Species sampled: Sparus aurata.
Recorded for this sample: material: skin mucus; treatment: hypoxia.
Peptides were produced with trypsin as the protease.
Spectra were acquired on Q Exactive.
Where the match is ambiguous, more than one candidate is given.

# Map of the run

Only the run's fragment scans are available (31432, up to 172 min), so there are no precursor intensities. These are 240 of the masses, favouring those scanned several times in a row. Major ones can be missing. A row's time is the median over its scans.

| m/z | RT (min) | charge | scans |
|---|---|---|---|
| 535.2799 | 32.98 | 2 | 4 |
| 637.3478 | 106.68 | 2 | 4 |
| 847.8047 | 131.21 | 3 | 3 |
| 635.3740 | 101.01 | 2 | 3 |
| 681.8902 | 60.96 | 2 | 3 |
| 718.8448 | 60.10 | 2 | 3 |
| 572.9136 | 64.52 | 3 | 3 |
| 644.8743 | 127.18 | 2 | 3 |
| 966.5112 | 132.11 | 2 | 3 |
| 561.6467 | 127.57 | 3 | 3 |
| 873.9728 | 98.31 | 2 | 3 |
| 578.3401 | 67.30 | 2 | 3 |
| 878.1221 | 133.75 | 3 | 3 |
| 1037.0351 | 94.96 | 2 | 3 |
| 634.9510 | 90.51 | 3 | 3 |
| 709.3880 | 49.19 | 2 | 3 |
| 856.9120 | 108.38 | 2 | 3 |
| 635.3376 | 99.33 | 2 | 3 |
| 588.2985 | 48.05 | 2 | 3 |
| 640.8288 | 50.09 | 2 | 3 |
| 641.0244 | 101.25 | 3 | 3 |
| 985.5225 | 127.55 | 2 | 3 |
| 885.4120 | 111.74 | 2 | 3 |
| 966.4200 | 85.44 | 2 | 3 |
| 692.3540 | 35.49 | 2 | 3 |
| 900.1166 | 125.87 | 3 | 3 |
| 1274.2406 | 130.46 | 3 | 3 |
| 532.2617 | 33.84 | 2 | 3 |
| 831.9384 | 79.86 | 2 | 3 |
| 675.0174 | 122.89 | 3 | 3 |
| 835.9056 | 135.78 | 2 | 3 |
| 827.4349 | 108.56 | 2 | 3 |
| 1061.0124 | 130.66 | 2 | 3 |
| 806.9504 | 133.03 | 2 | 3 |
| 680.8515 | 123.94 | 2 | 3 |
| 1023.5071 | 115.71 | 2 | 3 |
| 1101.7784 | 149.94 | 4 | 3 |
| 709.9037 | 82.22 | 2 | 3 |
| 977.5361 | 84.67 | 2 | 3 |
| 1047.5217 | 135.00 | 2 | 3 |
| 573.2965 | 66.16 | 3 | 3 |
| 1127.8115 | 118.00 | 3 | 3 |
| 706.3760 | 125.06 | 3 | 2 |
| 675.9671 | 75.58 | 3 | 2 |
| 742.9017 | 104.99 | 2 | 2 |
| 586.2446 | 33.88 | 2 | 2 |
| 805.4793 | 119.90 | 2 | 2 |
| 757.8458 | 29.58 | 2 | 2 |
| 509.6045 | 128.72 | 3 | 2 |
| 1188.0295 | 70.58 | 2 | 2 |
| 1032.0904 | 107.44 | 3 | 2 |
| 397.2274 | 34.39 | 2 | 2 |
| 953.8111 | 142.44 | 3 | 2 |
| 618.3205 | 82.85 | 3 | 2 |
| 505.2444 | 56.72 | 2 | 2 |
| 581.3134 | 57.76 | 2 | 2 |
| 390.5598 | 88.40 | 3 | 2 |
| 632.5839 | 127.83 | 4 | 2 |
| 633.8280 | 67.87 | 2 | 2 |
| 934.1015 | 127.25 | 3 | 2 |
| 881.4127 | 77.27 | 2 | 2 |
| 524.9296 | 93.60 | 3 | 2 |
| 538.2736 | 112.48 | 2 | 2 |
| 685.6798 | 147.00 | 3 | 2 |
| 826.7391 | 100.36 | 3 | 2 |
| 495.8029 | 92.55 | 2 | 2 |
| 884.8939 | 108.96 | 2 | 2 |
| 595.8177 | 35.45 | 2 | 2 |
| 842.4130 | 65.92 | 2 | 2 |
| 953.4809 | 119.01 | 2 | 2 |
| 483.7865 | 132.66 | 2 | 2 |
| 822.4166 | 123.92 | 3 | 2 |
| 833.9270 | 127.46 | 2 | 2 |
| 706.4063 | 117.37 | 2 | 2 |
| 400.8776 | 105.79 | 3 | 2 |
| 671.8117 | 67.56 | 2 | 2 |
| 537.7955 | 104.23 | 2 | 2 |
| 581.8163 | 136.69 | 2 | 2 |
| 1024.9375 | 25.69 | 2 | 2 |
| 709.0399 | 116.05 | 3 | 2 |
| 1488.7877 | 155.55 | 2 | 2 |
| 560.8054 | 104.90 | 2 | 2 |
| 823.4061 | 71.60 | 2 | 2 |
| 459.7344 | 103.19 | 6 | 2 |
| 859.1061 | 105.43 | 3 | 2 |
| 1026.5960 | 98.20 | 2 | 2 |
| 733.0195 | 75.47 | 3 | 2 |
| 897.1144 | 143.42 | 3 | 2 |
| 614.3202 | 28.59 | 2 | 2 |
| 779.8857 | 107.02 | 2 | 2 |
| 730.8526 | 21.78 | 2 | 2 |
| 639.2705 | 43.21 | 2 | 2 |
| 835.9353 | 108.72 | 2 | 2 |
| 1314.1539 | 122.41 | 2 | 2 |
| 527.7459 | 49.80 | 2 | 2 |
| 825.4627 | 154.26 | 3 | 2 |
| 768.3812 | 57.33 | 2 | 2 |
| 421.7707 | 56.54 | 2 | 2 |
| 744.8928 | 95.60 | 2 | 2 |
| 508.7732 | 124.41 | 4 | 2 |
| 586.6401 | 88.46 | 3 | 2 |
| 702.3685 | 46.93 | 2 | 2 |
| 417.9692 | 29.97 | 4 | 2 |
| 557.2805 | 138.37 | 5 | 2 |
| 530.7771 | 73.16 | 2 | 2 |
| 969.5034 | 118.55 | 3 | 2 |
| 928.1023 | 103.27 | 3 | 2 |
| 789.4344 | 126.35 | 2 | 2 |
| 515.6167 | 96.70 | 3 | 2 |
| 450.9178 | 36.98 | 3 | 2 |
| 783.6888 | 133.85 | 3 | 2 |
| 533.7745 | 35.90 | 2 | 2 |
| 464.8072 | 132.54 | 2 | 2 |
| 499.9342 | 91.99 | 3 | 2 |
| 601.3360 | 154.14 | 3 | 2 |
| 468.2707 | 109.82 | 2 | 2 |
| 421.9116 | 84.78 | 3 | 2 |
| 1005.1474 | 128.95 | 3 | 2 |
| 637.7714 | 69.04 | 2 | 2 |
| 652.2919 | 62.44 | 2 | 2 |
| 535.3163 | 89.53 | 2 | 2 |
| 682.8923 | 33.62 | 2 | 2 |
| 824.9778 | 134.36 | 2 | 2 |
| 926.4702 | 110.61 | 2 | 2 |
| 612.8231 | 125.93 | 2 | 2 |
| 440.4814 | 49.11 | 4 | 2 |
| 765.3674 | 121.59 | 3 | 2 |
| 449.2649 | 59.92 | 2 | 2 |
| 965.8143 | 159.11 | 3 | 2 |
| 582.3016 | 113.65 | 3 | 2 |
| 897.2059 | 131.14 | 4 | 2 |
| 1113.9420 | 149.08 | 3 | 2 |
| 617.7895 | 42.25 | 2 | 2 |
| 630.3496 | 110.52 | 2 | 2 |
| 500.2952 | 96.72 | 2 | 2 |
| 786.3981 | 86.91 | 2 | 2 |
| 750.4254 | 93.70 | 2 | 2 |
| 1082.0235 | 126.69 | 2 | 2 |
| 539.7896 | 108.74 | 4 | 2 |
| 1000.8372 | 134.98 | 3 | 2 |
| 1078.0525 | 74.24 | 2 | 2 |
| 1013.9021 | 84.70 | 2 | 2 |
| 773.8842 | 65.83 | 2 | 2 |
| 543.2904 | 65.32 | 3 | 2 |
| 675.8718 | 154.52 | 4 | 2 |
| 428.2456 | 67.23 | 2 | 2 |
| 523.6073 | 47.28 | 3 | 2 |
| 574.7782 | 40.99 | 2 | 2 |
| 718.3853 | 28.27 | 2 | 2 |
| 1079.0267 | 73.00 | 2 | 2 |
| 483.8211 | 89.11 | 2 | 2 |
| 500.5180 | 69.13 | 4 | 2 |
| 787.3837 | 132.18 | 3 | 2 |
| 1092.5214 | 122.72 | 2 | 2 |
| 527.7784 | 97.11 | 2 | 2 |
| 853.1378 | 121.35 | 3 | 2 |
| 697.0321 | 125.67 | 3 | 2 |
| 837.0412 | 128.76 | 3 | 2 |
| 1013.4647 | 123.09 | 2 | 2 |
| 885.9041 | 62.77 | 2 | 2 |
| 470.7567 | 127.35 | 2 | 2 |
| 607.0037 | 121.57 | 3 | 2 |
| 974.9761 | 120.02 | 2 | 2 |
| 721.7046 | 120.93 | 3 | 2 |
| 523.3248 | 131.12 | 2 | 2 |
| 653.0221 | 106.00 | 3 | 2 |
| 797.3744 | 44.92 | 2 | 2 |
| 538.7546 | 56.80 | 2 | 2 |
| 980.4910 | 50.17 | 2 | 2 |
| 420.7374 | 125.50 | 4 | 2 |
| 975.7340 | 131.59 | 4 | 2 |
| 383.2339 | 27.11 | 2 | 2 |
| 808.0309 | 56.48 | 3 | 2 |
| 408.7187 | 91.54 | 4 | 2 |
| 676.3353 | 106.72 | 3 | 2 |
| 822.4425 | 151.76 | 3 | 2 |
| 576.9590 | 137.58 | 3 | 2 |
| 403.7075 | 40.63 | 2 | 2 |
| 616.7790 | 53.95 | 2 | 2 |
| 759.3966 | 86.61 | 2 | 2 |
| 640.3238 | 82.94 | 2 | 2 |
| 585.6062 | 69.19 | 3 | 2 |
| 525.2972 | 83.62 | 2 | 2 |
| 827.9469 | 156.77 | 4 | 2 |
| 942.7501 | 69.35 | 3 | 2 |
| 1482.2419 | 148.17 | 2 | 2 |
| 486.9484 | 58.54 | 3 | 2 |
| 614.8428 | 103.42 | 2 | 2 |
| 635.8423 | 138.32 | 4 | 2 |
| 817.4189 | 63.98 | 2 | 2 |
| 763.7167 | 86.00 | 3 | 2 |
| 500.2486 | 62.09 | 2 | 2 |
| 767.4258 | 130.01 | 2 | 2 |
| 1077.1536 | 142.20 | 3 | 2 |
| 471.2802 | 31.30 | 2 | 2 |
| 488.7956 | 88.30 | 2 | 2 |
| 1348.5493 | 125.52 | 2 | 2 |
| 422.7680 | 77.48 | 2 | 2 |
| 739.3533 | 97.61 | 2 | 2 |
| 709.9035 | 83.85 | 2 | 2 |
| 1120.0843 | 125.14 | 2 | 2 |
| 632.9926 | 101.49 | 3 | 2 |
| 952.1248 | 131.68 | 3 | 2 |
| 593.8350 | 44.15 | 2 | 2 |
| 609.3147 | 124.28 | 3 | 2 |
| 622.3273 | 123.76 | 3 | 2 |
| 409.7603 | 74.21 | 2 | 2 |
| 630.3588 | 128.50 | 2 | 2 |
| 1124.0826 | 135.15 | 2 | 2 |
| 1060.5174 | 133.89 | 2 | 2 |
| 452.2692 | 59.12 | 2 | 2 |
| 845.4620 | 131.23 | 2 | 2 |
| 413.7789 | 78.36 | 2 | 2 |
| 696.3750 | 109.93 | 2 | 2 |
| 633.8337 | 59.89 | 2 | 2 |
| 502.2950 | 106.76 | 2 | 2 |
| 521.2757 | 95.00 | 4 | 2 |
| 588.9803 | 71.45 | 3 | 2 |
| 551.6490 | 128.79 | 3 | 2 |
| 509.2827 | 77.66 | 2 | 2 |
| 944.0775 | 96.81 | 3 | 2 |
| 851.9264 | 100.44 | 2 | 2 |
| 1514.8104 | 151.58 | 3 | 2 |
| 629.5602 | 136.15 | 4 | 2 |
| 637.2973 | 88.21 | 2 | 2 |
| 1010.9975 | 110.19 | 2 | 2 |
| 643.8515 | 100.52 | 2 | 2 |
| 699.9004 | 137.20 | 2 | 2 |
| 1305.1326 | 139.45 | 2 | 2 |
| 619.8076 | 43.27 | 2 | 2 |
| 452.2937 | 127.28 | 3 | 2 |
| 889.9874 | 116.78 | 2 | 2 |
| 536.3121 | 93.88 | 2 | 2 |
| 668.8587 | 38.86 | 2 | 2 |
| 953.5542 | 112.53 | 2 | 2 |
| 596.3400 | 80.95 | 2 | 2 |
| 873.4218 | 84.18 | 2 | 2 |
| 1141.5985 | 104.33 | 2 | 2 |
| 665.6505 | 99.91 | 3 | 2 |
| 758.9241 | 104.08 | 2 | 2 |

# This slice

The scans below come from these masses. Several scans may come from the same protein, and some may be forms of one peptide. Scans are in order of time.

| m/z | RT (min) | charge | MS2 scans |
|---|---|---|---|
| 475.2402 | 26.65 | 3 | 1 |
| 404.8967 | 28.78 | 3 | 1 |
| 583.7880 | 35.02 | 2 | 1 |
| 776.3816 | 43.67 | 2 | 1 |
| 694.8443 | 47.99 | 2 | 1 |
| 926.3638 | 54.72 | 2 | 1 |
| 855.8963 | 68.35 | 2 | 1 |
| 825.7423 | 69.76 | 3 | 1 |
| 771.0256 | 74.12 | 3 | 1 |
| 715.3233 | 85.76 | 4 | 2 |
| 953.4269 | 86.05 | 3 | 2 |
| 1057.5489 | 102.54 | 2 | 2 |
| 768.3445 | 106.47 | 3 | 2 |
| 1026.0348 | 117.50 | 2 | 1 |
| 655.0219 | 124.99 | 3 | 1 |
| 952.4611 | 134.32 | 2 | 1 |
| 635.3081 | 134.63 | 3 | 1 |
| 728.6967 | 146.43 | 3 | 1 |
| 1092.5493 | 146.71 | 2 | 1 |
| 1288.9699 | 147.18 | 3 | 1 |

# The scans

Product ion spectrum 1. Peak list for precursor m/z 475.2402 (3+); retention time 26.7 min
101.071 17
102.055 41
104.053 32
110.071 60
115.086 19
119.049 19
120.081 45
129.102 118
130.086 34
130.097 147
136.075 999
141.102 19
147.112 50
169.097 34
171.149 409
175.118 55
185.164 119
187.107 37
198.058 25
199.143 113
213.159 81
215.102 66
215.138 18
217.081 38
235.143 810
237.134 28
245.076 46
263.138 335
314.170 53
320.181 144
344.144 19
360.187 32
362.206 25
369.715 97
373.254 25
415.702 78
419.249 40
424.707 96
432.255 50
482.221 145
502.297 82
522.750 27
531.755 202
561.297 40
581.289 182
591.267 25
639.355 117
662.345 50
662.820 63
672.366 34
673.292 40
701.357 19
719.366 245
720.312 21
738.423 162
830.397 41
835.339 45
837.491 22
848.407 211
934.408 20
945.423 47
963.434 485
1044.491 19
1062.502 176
Best match: VYVVDEGTEREK
Assignment confidence: 0.99
Fragment annotation:
102.06 imm E
129.10 y1-H2O
130.09 y1-NH3
136.08 imm Y
147.11 y1
171.15 int(VV-CO)
187.11 int(VD-CO)
199.14 int(VV)
215.10 int(VD)
217.08 int(DE-CO)
235.14 a2
245.08 int(DE)
263.14 b2
314.17 int(VVD)
344.14 int(VDE)
360.19 y6(2+)
362.21 b3
415.70 y7-H2O(2+)
424.71 y7(2+)
432.26 y3
482.22 y8(2+)
522.75 y9-H2O(2+)
531.76 y9(2+)
561.30 y4
581.29 y10(2+)
662.35 y5
662.82 y11(2+)
701.36 y6-H2O
719.37 y6
830.40 y7-H2O
848.41 y7
945.42 y8-H2O
963.43 y8
1044.49 y9-H2O
1062.50 y9

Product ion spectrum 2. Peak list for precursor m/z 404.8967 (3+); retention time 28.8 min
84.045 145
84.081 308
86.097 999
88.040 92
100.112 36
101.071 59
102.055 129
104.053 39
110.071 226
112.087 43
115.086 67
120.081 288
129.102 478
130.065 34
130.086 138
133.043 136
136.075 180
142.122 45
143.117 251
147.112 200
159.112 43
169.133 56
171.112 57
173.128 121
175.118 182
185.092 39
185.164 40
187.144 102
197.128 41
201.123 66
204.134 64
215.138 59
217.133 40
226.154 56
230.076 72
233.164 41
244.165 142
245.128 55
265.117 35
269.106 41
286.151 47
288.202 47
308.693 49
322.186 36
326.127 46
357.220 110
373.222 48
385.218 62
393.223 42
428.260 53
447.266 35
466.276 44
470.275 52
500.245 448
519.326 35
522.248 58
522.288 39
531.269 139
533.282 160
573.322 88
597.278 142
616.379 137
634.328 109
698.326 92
Best match: REVDPPFKPK
Assignment confidence: 0.99
Fragment annotation:
84.05 imm E-H2O
84.08 imm K-NH3
88.04 imm D
102.06 imm E
112.09 imm R-NH3
120.08 imm F
129.10 y1-H2O
130.09 y1-NH3
147.11 y1
226.15 y2-H2O
244.17 y2
286.15 b2
308.69 y5(2+)
357.22 y6(2+)
373.22 int(PFK)
385.22 b3
470.28 int(PPFK)
500.25 b4
519.33 y4
616.38 y5

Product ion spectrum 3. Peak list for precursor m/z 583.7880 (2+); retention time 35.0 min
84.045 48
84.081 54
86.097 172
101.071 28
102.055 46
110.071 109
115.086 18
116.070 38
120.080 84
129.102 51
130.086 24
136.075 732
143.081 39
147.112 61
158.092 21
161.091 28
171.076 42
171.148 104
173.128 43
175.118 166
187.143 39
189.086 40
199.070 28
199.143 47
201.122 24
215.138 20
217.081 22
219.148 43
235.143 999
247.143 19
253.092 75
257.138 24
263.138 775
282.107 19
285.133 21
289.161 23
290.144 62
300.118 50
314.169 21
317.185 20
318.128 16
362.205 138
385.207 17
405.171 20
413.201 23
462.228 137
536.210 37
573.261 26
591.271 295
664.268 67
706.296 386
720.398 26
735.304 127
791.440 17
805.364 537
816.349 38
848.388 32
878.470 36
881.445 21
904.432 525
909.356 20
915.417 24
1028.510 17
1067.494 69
Against scan 1, the neutral mass is about 257.14 Da lighter. Shared peaks include that scan's b2 and b3. Moved by the same mass: scan 1's y3 to 175.12 (y1 here), y6 to 462.23 (y4 here), y7 to 591.27 (y5 here), y8 to 706.30 (y6 here), y9 to 805.36 (y7 here).
Best match: VYVVDEGTER
Assignment confidence: 0.99
Fragment annotation:
84.05 imm E-H2O
102.06 imm E
136.08 imm Y
158.09 y1-NH3
171.15 int(VV-CO)
175.12 y1
199.14 int(VV)
235.14 a2
263.14 b2
314.17 int(VVD)
362.21 b3
462.23 y4
573.26 y5-H2O
591.27 y5
706.30 y6
805.36 y7
904.43 y8
1067.49 y9

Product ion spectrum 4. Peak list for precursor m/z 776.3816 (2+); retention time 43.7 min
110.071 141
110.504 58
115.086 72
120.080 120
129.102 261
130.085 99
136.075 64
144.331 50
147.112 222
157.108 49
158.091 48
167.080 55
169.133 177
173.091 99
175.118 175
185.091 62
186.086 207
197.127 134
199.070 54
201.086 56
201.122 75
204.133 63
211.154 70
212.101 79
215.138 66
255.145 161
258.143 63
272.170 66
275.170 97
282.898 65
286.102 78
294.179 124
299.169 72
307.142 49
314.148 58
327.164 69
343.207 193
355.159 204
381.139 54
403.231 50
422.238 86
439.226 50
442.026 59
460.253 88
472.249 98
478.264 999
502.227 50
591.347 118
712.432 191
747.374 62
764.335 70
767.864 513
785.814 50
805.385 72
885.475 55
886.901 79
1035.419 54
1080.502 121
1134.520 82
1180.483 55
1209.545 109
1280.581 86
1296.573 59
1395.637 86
Best match: RVYAQEFGEEAPR
Assignment confidence: 0.99
Fragment annotation:
120.08 imm F
136.08 imm Y
157.11 y1-H2O
158.09 y1-NH3
175.12 y1
255.15 y2-NH3
272.17 y2
343.21 y3
472.25 y4
747.37 b6
767.86 precursor-NH3(2+)
805.39 y7
1080.50 b9
1209.55 b10
1280.58 b11
1296.57 y11
1395.64 y12

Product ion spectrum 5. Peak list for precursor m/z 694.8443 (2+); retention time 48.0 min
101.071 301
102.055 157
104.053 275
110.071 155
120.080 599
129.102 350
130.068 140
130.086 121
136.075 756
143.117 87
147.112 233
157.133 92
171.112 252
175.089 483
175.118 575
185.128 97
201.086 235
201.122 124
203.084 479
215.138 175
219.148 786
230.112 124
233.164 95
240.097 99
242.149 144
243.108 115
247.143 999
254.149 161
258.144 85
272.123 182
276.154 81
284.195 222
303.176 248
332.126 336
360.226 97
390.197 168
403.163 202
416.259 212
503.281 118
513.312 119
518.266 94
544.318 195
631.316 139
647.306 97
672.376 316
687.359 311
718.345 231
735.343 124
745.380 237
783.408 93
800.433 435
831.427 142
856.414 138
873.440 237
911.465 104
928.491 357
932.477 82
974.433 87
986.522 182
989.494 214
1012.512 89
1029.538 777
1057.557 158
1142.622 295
Best match: MAEALQNQLNEK
Assignment confidence: 0.99
Fragment annotation:
101.07 imm Q
102.06 imm E
104.05 imm M
129.10 y1-H2O
130.09 y1-NH3
147.11 y1
175.09 a2
203.08 b2
258.14 y2-H2O
272.12 int(AEA)
276.15 y2
332.13 b3
390.20 y3
403.16 b4
503.28 y4
745.38 y6
856.41 y7-NH3
873.44 y7
986.52 y8
1057.56 y9
Likely co-fragmented peptide: VFITQQQQIQR (2+), giving y1 175.12, b2 247.14, y2 303.18, b3 360.23, y3 416.26, y4 544.32, y5 672.38, y6 800.43, y7 928.49, y8 1029.54, y9 1142.62

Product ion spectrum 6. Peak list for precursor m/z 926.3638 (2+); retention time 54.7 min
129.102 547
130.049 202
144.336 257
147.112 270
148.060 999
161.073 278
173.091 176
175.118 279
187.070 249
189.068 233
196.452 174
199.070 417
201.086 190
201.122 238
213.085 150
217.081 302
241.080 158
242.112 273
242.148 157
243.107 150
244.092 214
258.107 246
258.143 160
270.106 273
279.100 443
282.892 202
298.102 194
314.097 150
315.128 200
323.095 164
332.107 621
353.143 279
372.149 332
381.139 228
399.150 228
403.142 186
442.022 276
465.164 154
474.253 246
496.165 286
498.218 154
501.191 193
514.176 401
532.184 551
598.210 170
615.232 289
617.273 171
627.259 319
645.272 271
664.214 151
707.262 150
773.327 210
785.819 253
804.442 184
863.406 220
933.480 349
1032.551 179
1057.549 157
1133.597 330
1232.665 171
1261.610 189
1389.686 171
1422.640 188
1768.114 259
Best match: EASEDIGADQENQEGME
Assignment confidence: 0.99
Fragment annotation:
130.05 y1-H2O
148.06 y1
173.09 a2
201.09 b2
242.15 int(IGA)
244.09 int(GAD)
270.11 b3-H2O
279.10 y2
314.10 int(SED-H2O)
315.13 int(ADQ)
332.11 int(SED)
372.15 int(QEN)
399.15 b4-H2O
403.14 int(ASED)
465.16 y4
501.19 int(ENQE)
514.18 b5-H2O
532.18 b5
617.27 a6
627.26 b6-H2O
645.27 b6
707.26 y6
773.33 b8

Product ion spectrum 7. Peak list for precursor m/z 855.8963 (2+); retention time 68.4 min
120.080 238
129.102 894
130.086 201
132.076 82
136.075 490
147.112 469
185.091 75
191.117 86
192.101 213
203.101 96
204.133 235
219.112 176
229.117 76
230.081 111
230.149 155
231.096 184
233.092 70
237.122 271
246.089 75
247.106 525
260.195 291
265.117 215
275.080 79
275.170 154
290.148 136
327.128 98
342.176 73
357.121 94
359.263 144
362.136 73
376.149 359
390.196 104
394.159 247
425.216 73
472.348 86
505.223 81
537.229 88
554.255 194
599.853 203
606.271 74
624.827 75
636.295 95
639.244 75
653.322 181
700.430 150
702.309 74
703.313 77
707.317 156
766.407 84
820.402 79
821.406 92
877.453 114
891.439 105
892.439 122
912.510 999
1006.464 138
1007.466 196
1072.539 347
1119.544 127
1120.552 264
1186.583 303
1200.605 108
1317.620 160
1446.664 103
Best match: YTEMNC[+57.0215]PDNNLVIK
Assignment confidence: 0.99
Fragment annotation:
129.10 y1-H2O
130.09 y1-NH3
136.08 imm Y
147.11 y1
203.10 int(TE-CO)
231.10 int(TE)
237.12 a2
246.09 int(MN)
247.11 b2-H2O
260.20 y2
265.12 b2
275.08 int(NC[+57.0215])
327.13 int(PDN)
342.18 int(NNL)
359.26 y3
362.14 int(TEM)
376.15 b3-H2O
394.16 b3
472.35 y4
554.26 int(PDNNL)
639.24 b5
653.32 int(PDNNLV)
700.43 y6
912.51 y8
1072.54 y9
1186.58 y10
1317.62 y11
1446.66 y12

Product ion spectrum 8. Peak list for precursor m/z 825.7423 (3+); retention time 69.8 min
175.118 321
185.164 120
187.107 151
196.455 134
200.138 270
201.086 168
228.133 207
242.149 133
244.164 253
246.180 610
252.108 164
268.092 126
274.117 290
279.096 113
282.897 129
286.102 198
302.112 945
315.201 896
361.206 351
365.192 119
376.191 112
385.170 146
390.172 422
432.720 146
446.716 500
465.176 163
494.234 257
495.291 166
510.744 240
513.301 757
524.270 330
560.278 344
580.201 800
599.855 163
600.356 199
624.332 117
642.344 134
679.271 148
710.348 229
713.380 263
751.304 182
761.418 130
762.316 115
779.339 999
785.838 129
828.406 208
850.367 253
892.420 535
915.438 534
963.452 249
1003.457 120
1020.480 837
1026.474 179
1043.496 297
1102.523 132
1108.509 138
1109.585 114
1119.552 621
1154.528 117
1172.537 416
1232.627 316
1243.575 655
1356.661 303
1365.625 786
Best match: HNLEGNNIQVIAEQSDAEPTPAK
Assignment confidence: 0.99
Fragment annotation:
200.14 y2-H2O
201.09 int(AE)
228.13 int(NL)
242.15 int(IQ)
252.11 b2
315.20 y3
365.19 b3
390.17 b7(2+)
446.72 b8(2+)
494.23 b4
495.29 y5-H2O
510.74 b9(2+)
513.30 y5
560.28 b10(2+)
624.33 y6-H2O
642.34 y6
713.38 y7
762.32 b7-NH3
779.34 b7
828.41 y8
892.42 b8
915.44 y9
1003.46 b9-NH3
1020.48 b9
1026.47 y10-NH3
1043.50 y10
1102.52 b10-NH3
1119.55 b10
1154.53 y11-H2O
1172.54 y11
1232.63 b11
1243.58 y12
1356.66 y13

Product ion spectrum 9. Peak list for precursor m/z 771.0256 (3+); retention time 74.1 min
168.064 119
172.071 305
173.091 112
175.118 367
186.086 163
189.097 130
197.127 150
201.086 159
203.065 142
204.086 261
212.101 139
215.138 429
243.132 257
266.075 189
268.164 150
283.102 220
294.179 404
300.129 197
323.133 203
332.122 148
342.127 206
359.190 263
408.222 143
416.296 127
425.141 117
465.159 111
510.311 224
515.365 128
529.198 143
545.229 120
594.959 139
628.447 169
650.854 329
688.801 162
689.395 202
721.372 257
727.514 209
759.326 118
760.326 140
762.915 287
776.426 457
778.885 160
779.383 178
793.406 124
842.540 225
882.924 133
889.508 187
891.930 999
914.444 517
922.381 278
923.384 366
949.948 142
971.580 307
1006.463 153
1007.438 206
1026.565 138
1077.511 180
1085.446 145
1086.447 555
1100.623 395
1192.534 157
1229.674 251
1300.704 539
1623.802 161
Best match: NGQNDPEDGEQTHISPNAIFK
Assignment confidence: 0.99
Fragment annotation:
172.07 b2
283.10 b3-NH3
294.18 y2
300.13 b3
342.13 int(DPE)
529.20 b5
689.40 y6
721.37 y13(2+)
776.43 y7
778.89 y14(2+)
779.38 y14(2+) iso1
882.92 y16-H2O(2+)
889.51 y8
891.93 y16(2+)
1006.46 y18(2+)
1026.57 y9

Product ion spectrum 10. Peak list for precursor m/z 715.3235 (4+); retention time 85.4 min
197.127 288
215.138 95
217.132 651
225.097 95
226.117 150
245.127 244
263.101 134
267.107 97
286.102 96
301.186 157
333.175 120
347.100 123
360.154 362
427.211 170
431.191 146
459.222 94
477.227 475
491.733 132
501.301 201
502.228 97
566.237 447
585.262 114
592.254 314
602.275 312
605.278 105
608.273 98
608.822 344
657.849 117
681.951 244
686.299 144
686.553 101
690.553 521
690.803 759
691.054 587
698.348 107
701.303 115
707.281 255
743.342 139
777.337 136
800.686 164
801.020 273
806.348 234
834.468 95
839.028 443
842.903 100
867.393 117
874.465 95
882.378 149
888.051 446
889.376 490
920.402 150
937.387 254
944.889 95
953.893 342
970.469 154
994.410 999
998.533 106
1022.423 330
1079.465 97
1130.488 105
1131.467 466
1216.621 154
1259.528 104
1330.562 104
Best match: VPFDAATLHESSAMAAQHGMVDDGSGEK
Assignment confidence: 0.99
Fragment annotation:
197.13 b2
215.14 int(TL)
217.13 int(PF-CO)
245.13 int(PF)
263.10 int(FD)
267.11 int(HE)
333.18 y3
360.15 int(PFD)
431.19 int(PFDA)
459.22 b4
477.23 y5
502.23 int(PFDAA)
566.24 y11(2+)
592.25 y6
681.95 y20(3+)
690.55 y27(4+)
690.80 y27(4+) iso1
691.05 y27(4+) iso2
701.30 y14(2+)
707.28 y7
800.69 y24(3+)
801.02 y24(3+) iso1
806.35 y8
839.03 y25(3+)
888.05 y26(3+)
889.38 y18(2+)
920.40 y27(3+)
937.39 y9
944.89 y19-H2O(2+)
953.89 y19(2+)
994.41 y10
1022.42 y20(2+)
1131.47 y11
1259.53 y12
1330.56 y13

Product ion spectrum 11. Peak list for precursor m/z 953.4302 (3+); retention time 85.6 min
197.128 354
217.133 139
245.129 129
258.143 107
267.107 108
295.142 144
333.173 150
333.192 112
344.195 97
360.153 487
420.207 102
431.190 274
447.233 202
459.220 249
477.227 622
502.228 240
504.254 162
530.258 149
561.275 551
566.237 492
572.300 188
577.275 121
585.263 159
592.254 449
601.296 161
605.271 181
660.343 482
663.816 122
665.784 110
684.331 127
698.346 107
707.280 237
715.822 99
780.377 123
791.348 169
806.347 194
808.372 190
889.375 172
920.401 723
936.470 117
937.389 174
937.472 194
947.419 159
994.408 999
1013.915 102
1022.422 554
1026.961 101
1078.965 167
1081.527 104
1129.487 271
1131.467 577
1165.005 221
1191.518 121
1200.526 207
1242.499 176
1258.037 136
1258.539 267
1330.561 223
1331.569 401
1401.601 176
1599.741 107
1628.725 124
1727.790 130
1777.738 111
Same neutral mass as scan 10, in a different charge state and at about the same time. Recurring here: that scan's y9, y10, y11, y11(2+), y13, y18(2+), y20(2+) and y27(3+).
Best match: VPFDAATLHESSAMAAQHGMVDDGSGEK
Assignment confidence: 0.99
Fragment annotation:
197.13 b2
217.13 int(PF-CO)
245.13 int(PF)
258.14 y2-H2O
267.11 int(HE)
333.17 y3
344.20 b3
360.15 int(PFD)
420.21 y4
431.19 int(PFDA)
459.22 b4
477.23 y5
502.23 int(PFDAA)
530.26 b5
566.24 y11(2+)
592.25 y6
601.30 b6
663.82 b13(2+)
665.78 y13(2+)
684.33 b7-H2O
707.28 y7
806.35 y8
889.38 y18(2+)
920.40 y27(3+)
937.39 y9
947.42 precursor-H2O(3+)
994.41 y10
1013.92 y20-NH3(2+)
1022.42 y20(2+)
1026.96 b20(2+)
1078.97 y21(2+)
1081.53 b10
1129.49 y22(2+)
1131.47 y11
1165.01 y23(2+)
1191.52 b23(2+)
1200.53 y24(2+)
1242.50 y12-NH3
1258.04 y25(2+)
1258.54 y25(2+) iso1
1330.56 y13
1331.57 y26(2+)
1401.60 y14
1599.74 b16
1727.79 b17
1777.74 y18

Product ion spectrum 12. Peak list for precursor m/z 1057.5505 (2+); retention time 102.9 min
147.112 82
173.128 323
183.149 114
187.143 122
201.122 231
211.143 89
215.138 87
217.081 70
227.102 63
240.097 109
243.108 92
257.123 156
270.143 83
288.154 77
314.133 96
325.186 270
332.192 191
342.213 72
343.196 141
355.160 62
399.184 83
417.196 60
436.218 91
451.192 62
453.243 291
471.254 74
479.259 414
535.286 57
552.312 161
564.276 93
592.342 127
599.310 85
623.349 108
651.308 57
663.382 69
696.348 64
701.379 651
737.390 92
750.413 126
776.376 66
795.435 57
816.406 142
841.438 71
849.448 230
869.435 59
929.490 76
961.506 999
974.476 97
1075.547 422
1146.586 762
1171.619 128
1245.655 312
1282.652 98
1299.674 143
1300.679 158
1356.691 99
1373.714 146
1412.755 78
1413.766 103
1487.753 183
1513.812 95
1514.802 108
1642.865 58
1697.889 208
Best match: unidentified

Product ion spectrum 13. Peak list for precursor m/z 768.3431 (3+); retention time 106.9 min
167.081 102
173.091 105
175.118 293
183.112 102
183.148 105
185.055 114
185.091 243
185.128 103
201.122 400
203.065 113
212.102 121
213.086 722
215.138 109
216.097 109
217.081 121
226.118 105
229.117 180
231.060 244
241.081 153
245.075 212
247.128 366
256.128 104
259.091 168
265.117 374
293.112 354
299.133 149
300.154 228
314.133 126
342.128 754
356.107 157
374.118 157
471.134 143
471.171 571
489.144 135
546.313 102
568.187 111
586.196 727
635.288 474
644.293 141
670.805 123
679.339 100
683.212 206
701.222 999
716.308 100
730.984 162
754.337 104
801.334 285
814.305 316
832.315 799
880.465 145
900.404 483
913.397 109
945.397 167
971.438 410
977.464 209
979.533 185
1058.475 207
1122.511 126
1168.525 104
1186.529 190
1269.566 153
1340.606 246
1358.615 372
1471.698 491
Best match: YEEELHVASQTALPDEEDDL
Assignment confidence: 0.99
Fragment annotation:
229.12 y2-H2O
247.13 y2
265.12 a2
293.11 b2
342.13 int(PDE)
356.11 int(DEE-H2O)
374.12 int(DEE)
471.17 int(PDEE)
489.14 int(DEED)
586.20 int(PDEED)
635.29 b11-H2O(2+)
644.29 b11(2+)
670.81 b12-H2O(2+)
701.22 int(PDEEDD)
801.33 b6
814.31 y7-H2O
832.32 y7
900.40 b7
945.40 y8
971.44 b8
1058.48 b9
1168.53 b10-H2O
1186.53 b10
1269.57 b11-H2O
1340.61 b12-H2O
1358.62 b12
1471.70 b13

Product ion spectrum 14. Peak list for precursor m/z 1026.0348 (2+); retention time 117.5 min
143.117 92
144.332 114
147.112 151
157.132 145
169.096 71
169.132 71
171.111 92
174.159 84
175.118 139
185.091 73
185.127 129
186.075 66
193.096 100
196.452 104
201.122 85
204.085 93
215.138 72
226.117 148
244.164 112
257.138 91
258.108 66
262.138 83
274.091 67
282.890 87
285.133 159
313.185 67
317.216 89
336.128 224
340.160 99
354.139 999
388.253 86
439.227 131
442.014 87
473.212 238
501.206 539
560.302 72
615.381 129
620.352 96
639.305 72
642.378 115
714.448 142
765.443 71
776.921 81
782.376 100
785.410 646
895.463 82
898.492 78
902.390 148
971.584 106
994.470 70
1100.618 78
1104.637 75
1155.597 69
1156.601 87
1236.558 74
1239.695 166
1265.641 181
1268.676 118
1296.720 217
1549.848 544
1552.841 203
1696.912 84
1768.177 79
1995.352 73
Best match: SEHFPALLEAGLPQNVAEK with an M+1 precursor
Assignment confidence: 0.90
Fragment annotation:
143.12 int(GL-CO)
147.11 y1
157.13 int(AL-CO)
169.10 int(PA)
171.11 int(GL)
185.13 int(AL)
226.12 int(PQ)
257.14 int(HF-CO)
258.11 int(EAG)
285.13 int(HF)
336.13 b3-H2O
340.16 int(PQN)
354.14 b3
439.23 int(PQNV)
473.21 a4
501.21 b4
560.30 y5
639.31 int(PQNVAE)
782.38 b7
785.41 y7
895.46 b8
898.49 y8
1155.60 y11
1156.60 y11 iso1
1265.64 b12
1268.68 y12
1549.85 y15
1696.91 y16

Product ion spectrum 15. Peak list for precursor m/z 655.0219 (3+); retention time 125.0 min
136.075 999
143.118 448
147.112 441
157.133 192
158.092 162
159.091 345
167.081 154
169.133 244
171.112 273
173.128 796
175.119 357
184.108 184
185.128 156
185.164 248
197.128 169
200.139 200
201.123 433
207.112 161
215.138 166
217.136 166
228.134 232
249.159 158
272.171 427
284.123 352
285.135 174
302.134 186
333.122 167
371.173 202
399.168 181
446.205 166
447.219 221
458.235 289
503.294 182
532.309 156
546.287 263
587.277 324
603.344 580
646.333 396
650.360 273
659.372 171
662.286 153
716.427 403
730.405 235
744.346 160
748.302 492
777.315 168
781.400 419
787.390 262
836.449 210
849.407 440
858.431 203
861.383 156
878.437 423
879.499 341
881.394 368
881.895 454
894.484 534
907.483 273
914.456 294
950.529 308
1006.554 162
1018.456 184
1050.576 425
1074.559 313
Best match: DKDQTVGLGVAYIANSIAK
Assignment confidence: 0.90
Fragment annotation:
136.08 imm Y
147.11 y1
200.14 y2-H2O
201.12 y2-NH3
228.13 int(GLG)
532.31 y5
603.34 y6
716.43 y7
730.41 y15-NH3(2+)
744.35 b7
879.50 y8
914.46 b9
950.53 y9
Likely co-fragmented peptide: C[+57.0215]TALPSNFPVTGDMVSLR (3+), giving y1 175.12, b3 333.12, b4 446.21, y8 878.44, y10 1074.56

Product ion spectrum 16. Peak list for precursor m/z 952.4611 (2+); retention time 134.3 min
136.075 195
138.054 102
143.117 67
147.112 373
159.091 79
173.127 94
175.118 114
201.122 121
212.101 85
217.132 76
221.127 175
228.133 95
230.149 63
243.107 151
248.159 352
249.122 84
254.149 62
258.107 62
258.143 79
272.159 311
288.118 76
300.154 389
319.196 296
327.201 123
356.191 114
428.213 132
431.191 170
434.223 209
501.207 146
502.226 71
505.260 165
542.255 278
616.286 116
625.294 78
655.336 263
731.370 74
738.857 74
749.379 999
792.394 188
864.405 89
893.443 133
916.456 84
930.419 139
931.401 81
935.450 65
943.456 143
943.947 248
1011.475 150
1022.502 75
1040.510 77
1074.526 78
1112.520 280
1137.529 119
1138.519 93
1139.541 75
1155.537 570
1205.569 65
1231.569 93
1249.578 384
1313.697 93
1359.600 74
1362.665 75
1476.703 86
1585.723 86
Best match: [+42.0106]-SGIQNLHTFDPFADATK
Assignment confidence: 0.99
Fragment annotation:
147.11 y1
221.13 int(TF-CO)
228.13 int(NL)
230.15 y2-H2O
243.11 int(QN)
248.16 y2
249.12 int(TF)
258.11 int(ADA)
272.16 a3
288.12 int(DAT)
300.15 b3
319.20 y3
356.19 int(IQN)
428.21 b4
431.19 int(DPFA)
434.22 y4
501.21 int(HTFD)
502.23 int(PFADA)
505.26 y5
542.26 b5
616.29 y11-H2O(2+)
625.29 y11(2+)
655.34 b6
731.37 y7-H2O
738.86 y13(2+)
749.38 y7
792.39 b7
864.41 y8
893.44 b8
943.46 precursor-H2O(2+)
943.95 precursor-NH3(2+)
1011.48 y9
1022.50 b9-H2O
1040.51 b9
1112.52 y10
1137.53 b10-H2O
1138.52 b10-NH3
1155.54 b10
1231.57 y11-H2O
1249.58 y11
1362.67 y12
1476.70 y13
1585.72 b14

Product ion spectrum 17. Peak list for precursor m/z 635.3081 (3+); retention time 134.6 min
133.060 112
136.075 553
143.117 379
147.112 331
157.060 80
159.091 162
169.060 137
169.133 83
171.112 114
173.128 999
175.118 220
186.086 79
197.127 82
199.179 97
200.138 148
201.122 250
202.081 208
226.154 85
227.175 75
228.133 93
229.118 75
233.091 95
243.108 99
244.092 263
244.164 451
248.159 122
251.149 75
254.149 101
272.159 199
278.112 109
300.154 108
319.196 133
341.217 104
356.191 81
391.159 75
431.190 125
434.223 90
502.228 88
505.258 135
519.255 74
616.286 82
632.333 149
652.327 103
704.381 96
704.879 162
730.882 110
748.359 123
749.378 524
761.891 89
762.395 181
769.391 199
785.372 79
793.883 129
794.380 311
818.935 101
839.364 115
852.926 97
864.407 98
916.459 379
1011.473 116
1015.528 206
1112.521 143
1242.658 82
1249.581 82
Same neutral mass as scan 16, in a different charge state and at about the same time. Shared peaks include scan 16's y3, y4, y5, y7, y8, y9, y10 and y11.
Best match: [+42.0106]-SGIQNLHTFDPFADATK
Assignment confidence: 0.99
Fragment annotation:
147.11 y1
169.06 b2-H2O
248.16 y2
272.16 a3
300.15 b3
319.20 y3
356.19 int(IQN)
431.19 int(DPFA)
434.22 y4
502.23 int(PFADA)
505.26 y5
616.29 y11-H2O(2+)
652.33 y6
749.38 y7
793.88 y14-H2O(2+)
794.38 y14-NH3(2+)
864.41 y8
1011.47 y9
1112.52 y10
1249.58 y11

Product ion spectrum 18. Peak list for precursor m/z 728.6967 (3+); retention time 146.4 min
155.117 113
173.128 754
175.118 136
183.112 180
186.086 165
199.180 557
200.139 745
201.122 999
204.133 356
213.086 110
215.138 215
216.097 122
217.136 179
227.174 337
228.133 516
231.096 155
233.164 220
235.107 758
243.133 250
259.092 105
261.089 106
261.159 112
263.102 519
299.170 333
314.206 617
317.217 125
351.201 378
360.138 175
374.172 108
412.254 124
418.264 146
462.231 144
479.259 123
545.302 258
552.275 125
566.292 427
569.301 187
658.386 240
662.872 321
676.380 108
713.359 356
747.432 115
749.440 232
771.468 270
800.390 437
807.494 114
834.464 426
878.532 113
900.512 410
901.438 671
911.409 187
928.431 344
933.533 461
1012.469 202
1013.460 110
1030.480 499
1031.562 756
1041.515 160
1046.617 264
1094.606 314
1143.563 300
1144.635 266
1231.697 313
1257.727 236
Best match: NLANGVTEEILETSFSQFGK
Assignment confidence: 0.99
Fragment annotation:
200.14 a2
204.13 y2
228.13 b2
299.17 b3
351.20 y3
360.14 int(TEE)
462.23 y4-NH3
479.26 y4
552.28 b6-NH3
566.29 y5
569.30 b6
713.36 y6
800.39 y7
901.44 y8
911.41 b9-NH3
928.43 b9
1012.47 y9-H2O
1013.46 y9-NH3
1030.48 y9
1041.52 b10
1143.56 y10
Likely co-fragmented peptide: TVLIMELINNVAK (2+), giving b2 201.12, b3 314.21, y3 317.22, y5 545.30, y6 658.39, y7 771.47, y8 900.51, y10 1144.64

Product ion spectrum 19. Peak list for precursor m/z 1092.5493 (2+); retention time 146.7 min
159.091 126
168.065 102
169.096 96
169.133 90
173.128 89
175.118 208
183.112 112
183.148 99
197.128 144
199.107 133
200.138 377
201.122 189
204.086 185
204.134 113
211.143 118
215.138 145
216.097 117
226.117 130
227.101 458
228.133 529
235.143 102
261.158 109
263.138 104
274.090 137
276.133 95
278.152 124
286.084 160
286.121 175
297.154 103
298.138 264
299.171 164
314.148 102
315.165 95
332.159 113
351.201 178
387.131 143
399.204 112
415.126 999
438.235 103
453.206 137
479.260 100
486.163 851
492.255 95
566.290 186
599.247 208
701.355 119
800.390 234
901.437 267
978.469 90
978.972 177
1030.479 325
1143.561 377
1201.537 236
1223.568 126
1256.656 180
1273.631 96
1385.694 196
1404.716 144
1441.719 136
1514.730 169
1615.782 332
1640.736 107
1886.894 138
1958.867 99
The same neutral mass as scan 18, at another charge and at about the same time. Recurring here: that scan's y2, y3, y4, y5, y7, y8, y9 and y10.
Best match: NLANGVTEEILETSFSQFGK
Assignment confidence: 0.99
Fragment annotation:
200.14 a2
204.13 y2
228.13 b2
299.17 b3
351.20 y3
453.21 b5-NH3
479.26 y4
566.29 y5
800.39 y7
901.44 y8
978.97 y18(2+)
1030.48 y9
1143.56 y10
1256.66 y11
1385.69 y12
1514.73 y13
1615.78 y14

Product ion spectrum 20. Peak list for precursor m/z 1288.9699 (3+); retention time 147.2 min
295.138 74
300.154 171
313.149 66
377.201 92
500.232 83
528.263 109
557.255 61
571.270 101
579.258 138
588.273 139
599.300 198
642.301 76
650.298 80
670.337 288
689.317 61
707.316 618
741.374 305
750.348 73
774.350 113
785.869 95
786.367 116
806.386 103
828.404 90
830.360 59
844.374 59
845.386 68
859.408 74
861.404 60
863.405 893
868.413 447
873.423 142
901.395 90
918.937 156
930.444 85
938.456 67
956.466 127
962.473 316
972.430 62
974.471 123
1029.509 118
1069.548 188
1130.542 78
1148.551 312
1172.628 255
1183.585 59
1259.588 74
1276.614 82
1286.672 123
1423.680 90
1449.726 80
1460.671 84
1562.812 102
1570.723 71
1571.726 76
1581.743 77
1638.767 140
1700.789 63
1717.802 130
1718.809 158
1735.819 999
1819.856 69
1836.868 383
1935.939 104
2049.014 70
Best match: AVELDAAASQLNSNDAFVLVTPGGTFQWVGVGASDTEK
Assignment confidence: 0.99
Fragment annotation:
300.15 b3
313.15 int(TPGG)
377.20 y3
528.26 b5
579.26 y5
588.27 int(PGGTFQ)
599.30 b6
650.30 y6
670.34 b7
707.32 y7
741.37 b8
806.39 y8
828.40 b9
859.41 y17-H2O(2+)
863.41 y9
868.41 y17(2+)
918.94 y18(2+)
938.46 b10-H2O
956.47 b10
962.47 y10
1069.55 b11
1130.54 y11-H2O
1148.55 y11
1183.59 b12
1259.59 y12-NH3
1276.61 y12
1423.68 y13
1570.72 b16
1571.73 b16 iso1
1581.74 y15
1638.77 y16
1717.80 b17
1718.81 b17 iso1
1735.82 y17
1836.87 y18
1935.94 y19
2049.01 y20

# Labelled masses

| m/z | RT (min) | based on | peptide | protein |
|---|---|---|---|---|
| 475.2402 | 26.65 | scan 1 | VYVVDEGTEREK | GSN |
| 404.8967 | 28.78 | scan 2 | REVDPPFKPK | PRKCD |
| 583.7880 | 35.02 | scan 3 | VYVVDEGTER | GSN |
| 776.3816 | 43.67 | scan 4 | RVYAQEFGEEAPR | galk1 |
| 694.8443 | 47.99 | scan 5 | MAEALQNQLNEK | HIP1 |
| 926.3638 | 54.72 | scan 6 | EASEDIGADQENQEGME | fip1l1b |
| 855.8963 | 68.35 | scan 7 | YTEMNC[+57.0215]PDNNLVIK | Serine protease (A0A671UG54) |
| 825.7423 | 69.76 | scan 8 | HNLEGNNIQVIAEQSDAEPTPAK | fip1l1b |
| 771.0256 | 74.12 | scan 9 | NGQNDPEDGEQTHISPNAIFK | sox9b |
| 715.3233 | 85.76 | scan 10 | VPFDAATLHESSAMAAQHGMVDDGSGEK | GSN |
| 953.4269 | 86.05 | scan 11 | VPFDAATLHESSAMAAQHGMVDDGSGEK | GSN |
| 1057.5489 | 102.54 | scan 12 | unassigned | - |
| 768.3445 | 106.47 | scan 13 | YEEELHVASQTALPDEEDDL | RAN |
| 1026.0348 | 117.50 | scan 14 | SEHFPALLEAGLPQNVAEK with an M+1 precursor | SYNCRIP |
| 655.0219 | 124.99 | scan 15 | DKDQTVGLGVAYIANSIAK | GSN |
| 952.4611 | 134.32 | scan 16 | [+42.0106]-SGIQNLHTFDPFADATK | EIF1 |
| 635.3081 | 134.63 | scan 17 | [+42.0106]-SGIQNLHTFDPFADATK | EIF1 |
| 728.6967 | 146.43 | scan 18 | NLANGVTEEILETSFSQFGK | SYNCRIP |
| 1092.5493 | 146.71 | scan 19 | NLANGVTEEILETSFSQFGK | SYNCRIP |
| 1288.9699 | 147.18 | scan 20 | AVELDAAASQLNSNDAFVLVTPGGTFQWVGVGASDTEK | GSN |

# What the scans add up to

- Scans 1, 3, 10, 11, 15 and 20: 5 peptides of Gelsolin (GSN, A0A671YZN2). These scans cover residues 247-258, 387-405, 409-436 and 567-604 of its 770 residues.
- Scans 6 and 8: 2 peptides of Pre-mRNA 3'-end-processing factor FIP1 (fip1l1b, A0A671YH15). These scans cover residues 322-344 and 570-586 of its 586 residues.
- Scans 14, 18 and 19: 2 peptides of Synaptotagmin binding, cytoplasmic RNA interacting protein (SYNCRIP, A0A671U0E9). These scans cover residues 25-43 and 345-364 of its 630 residues.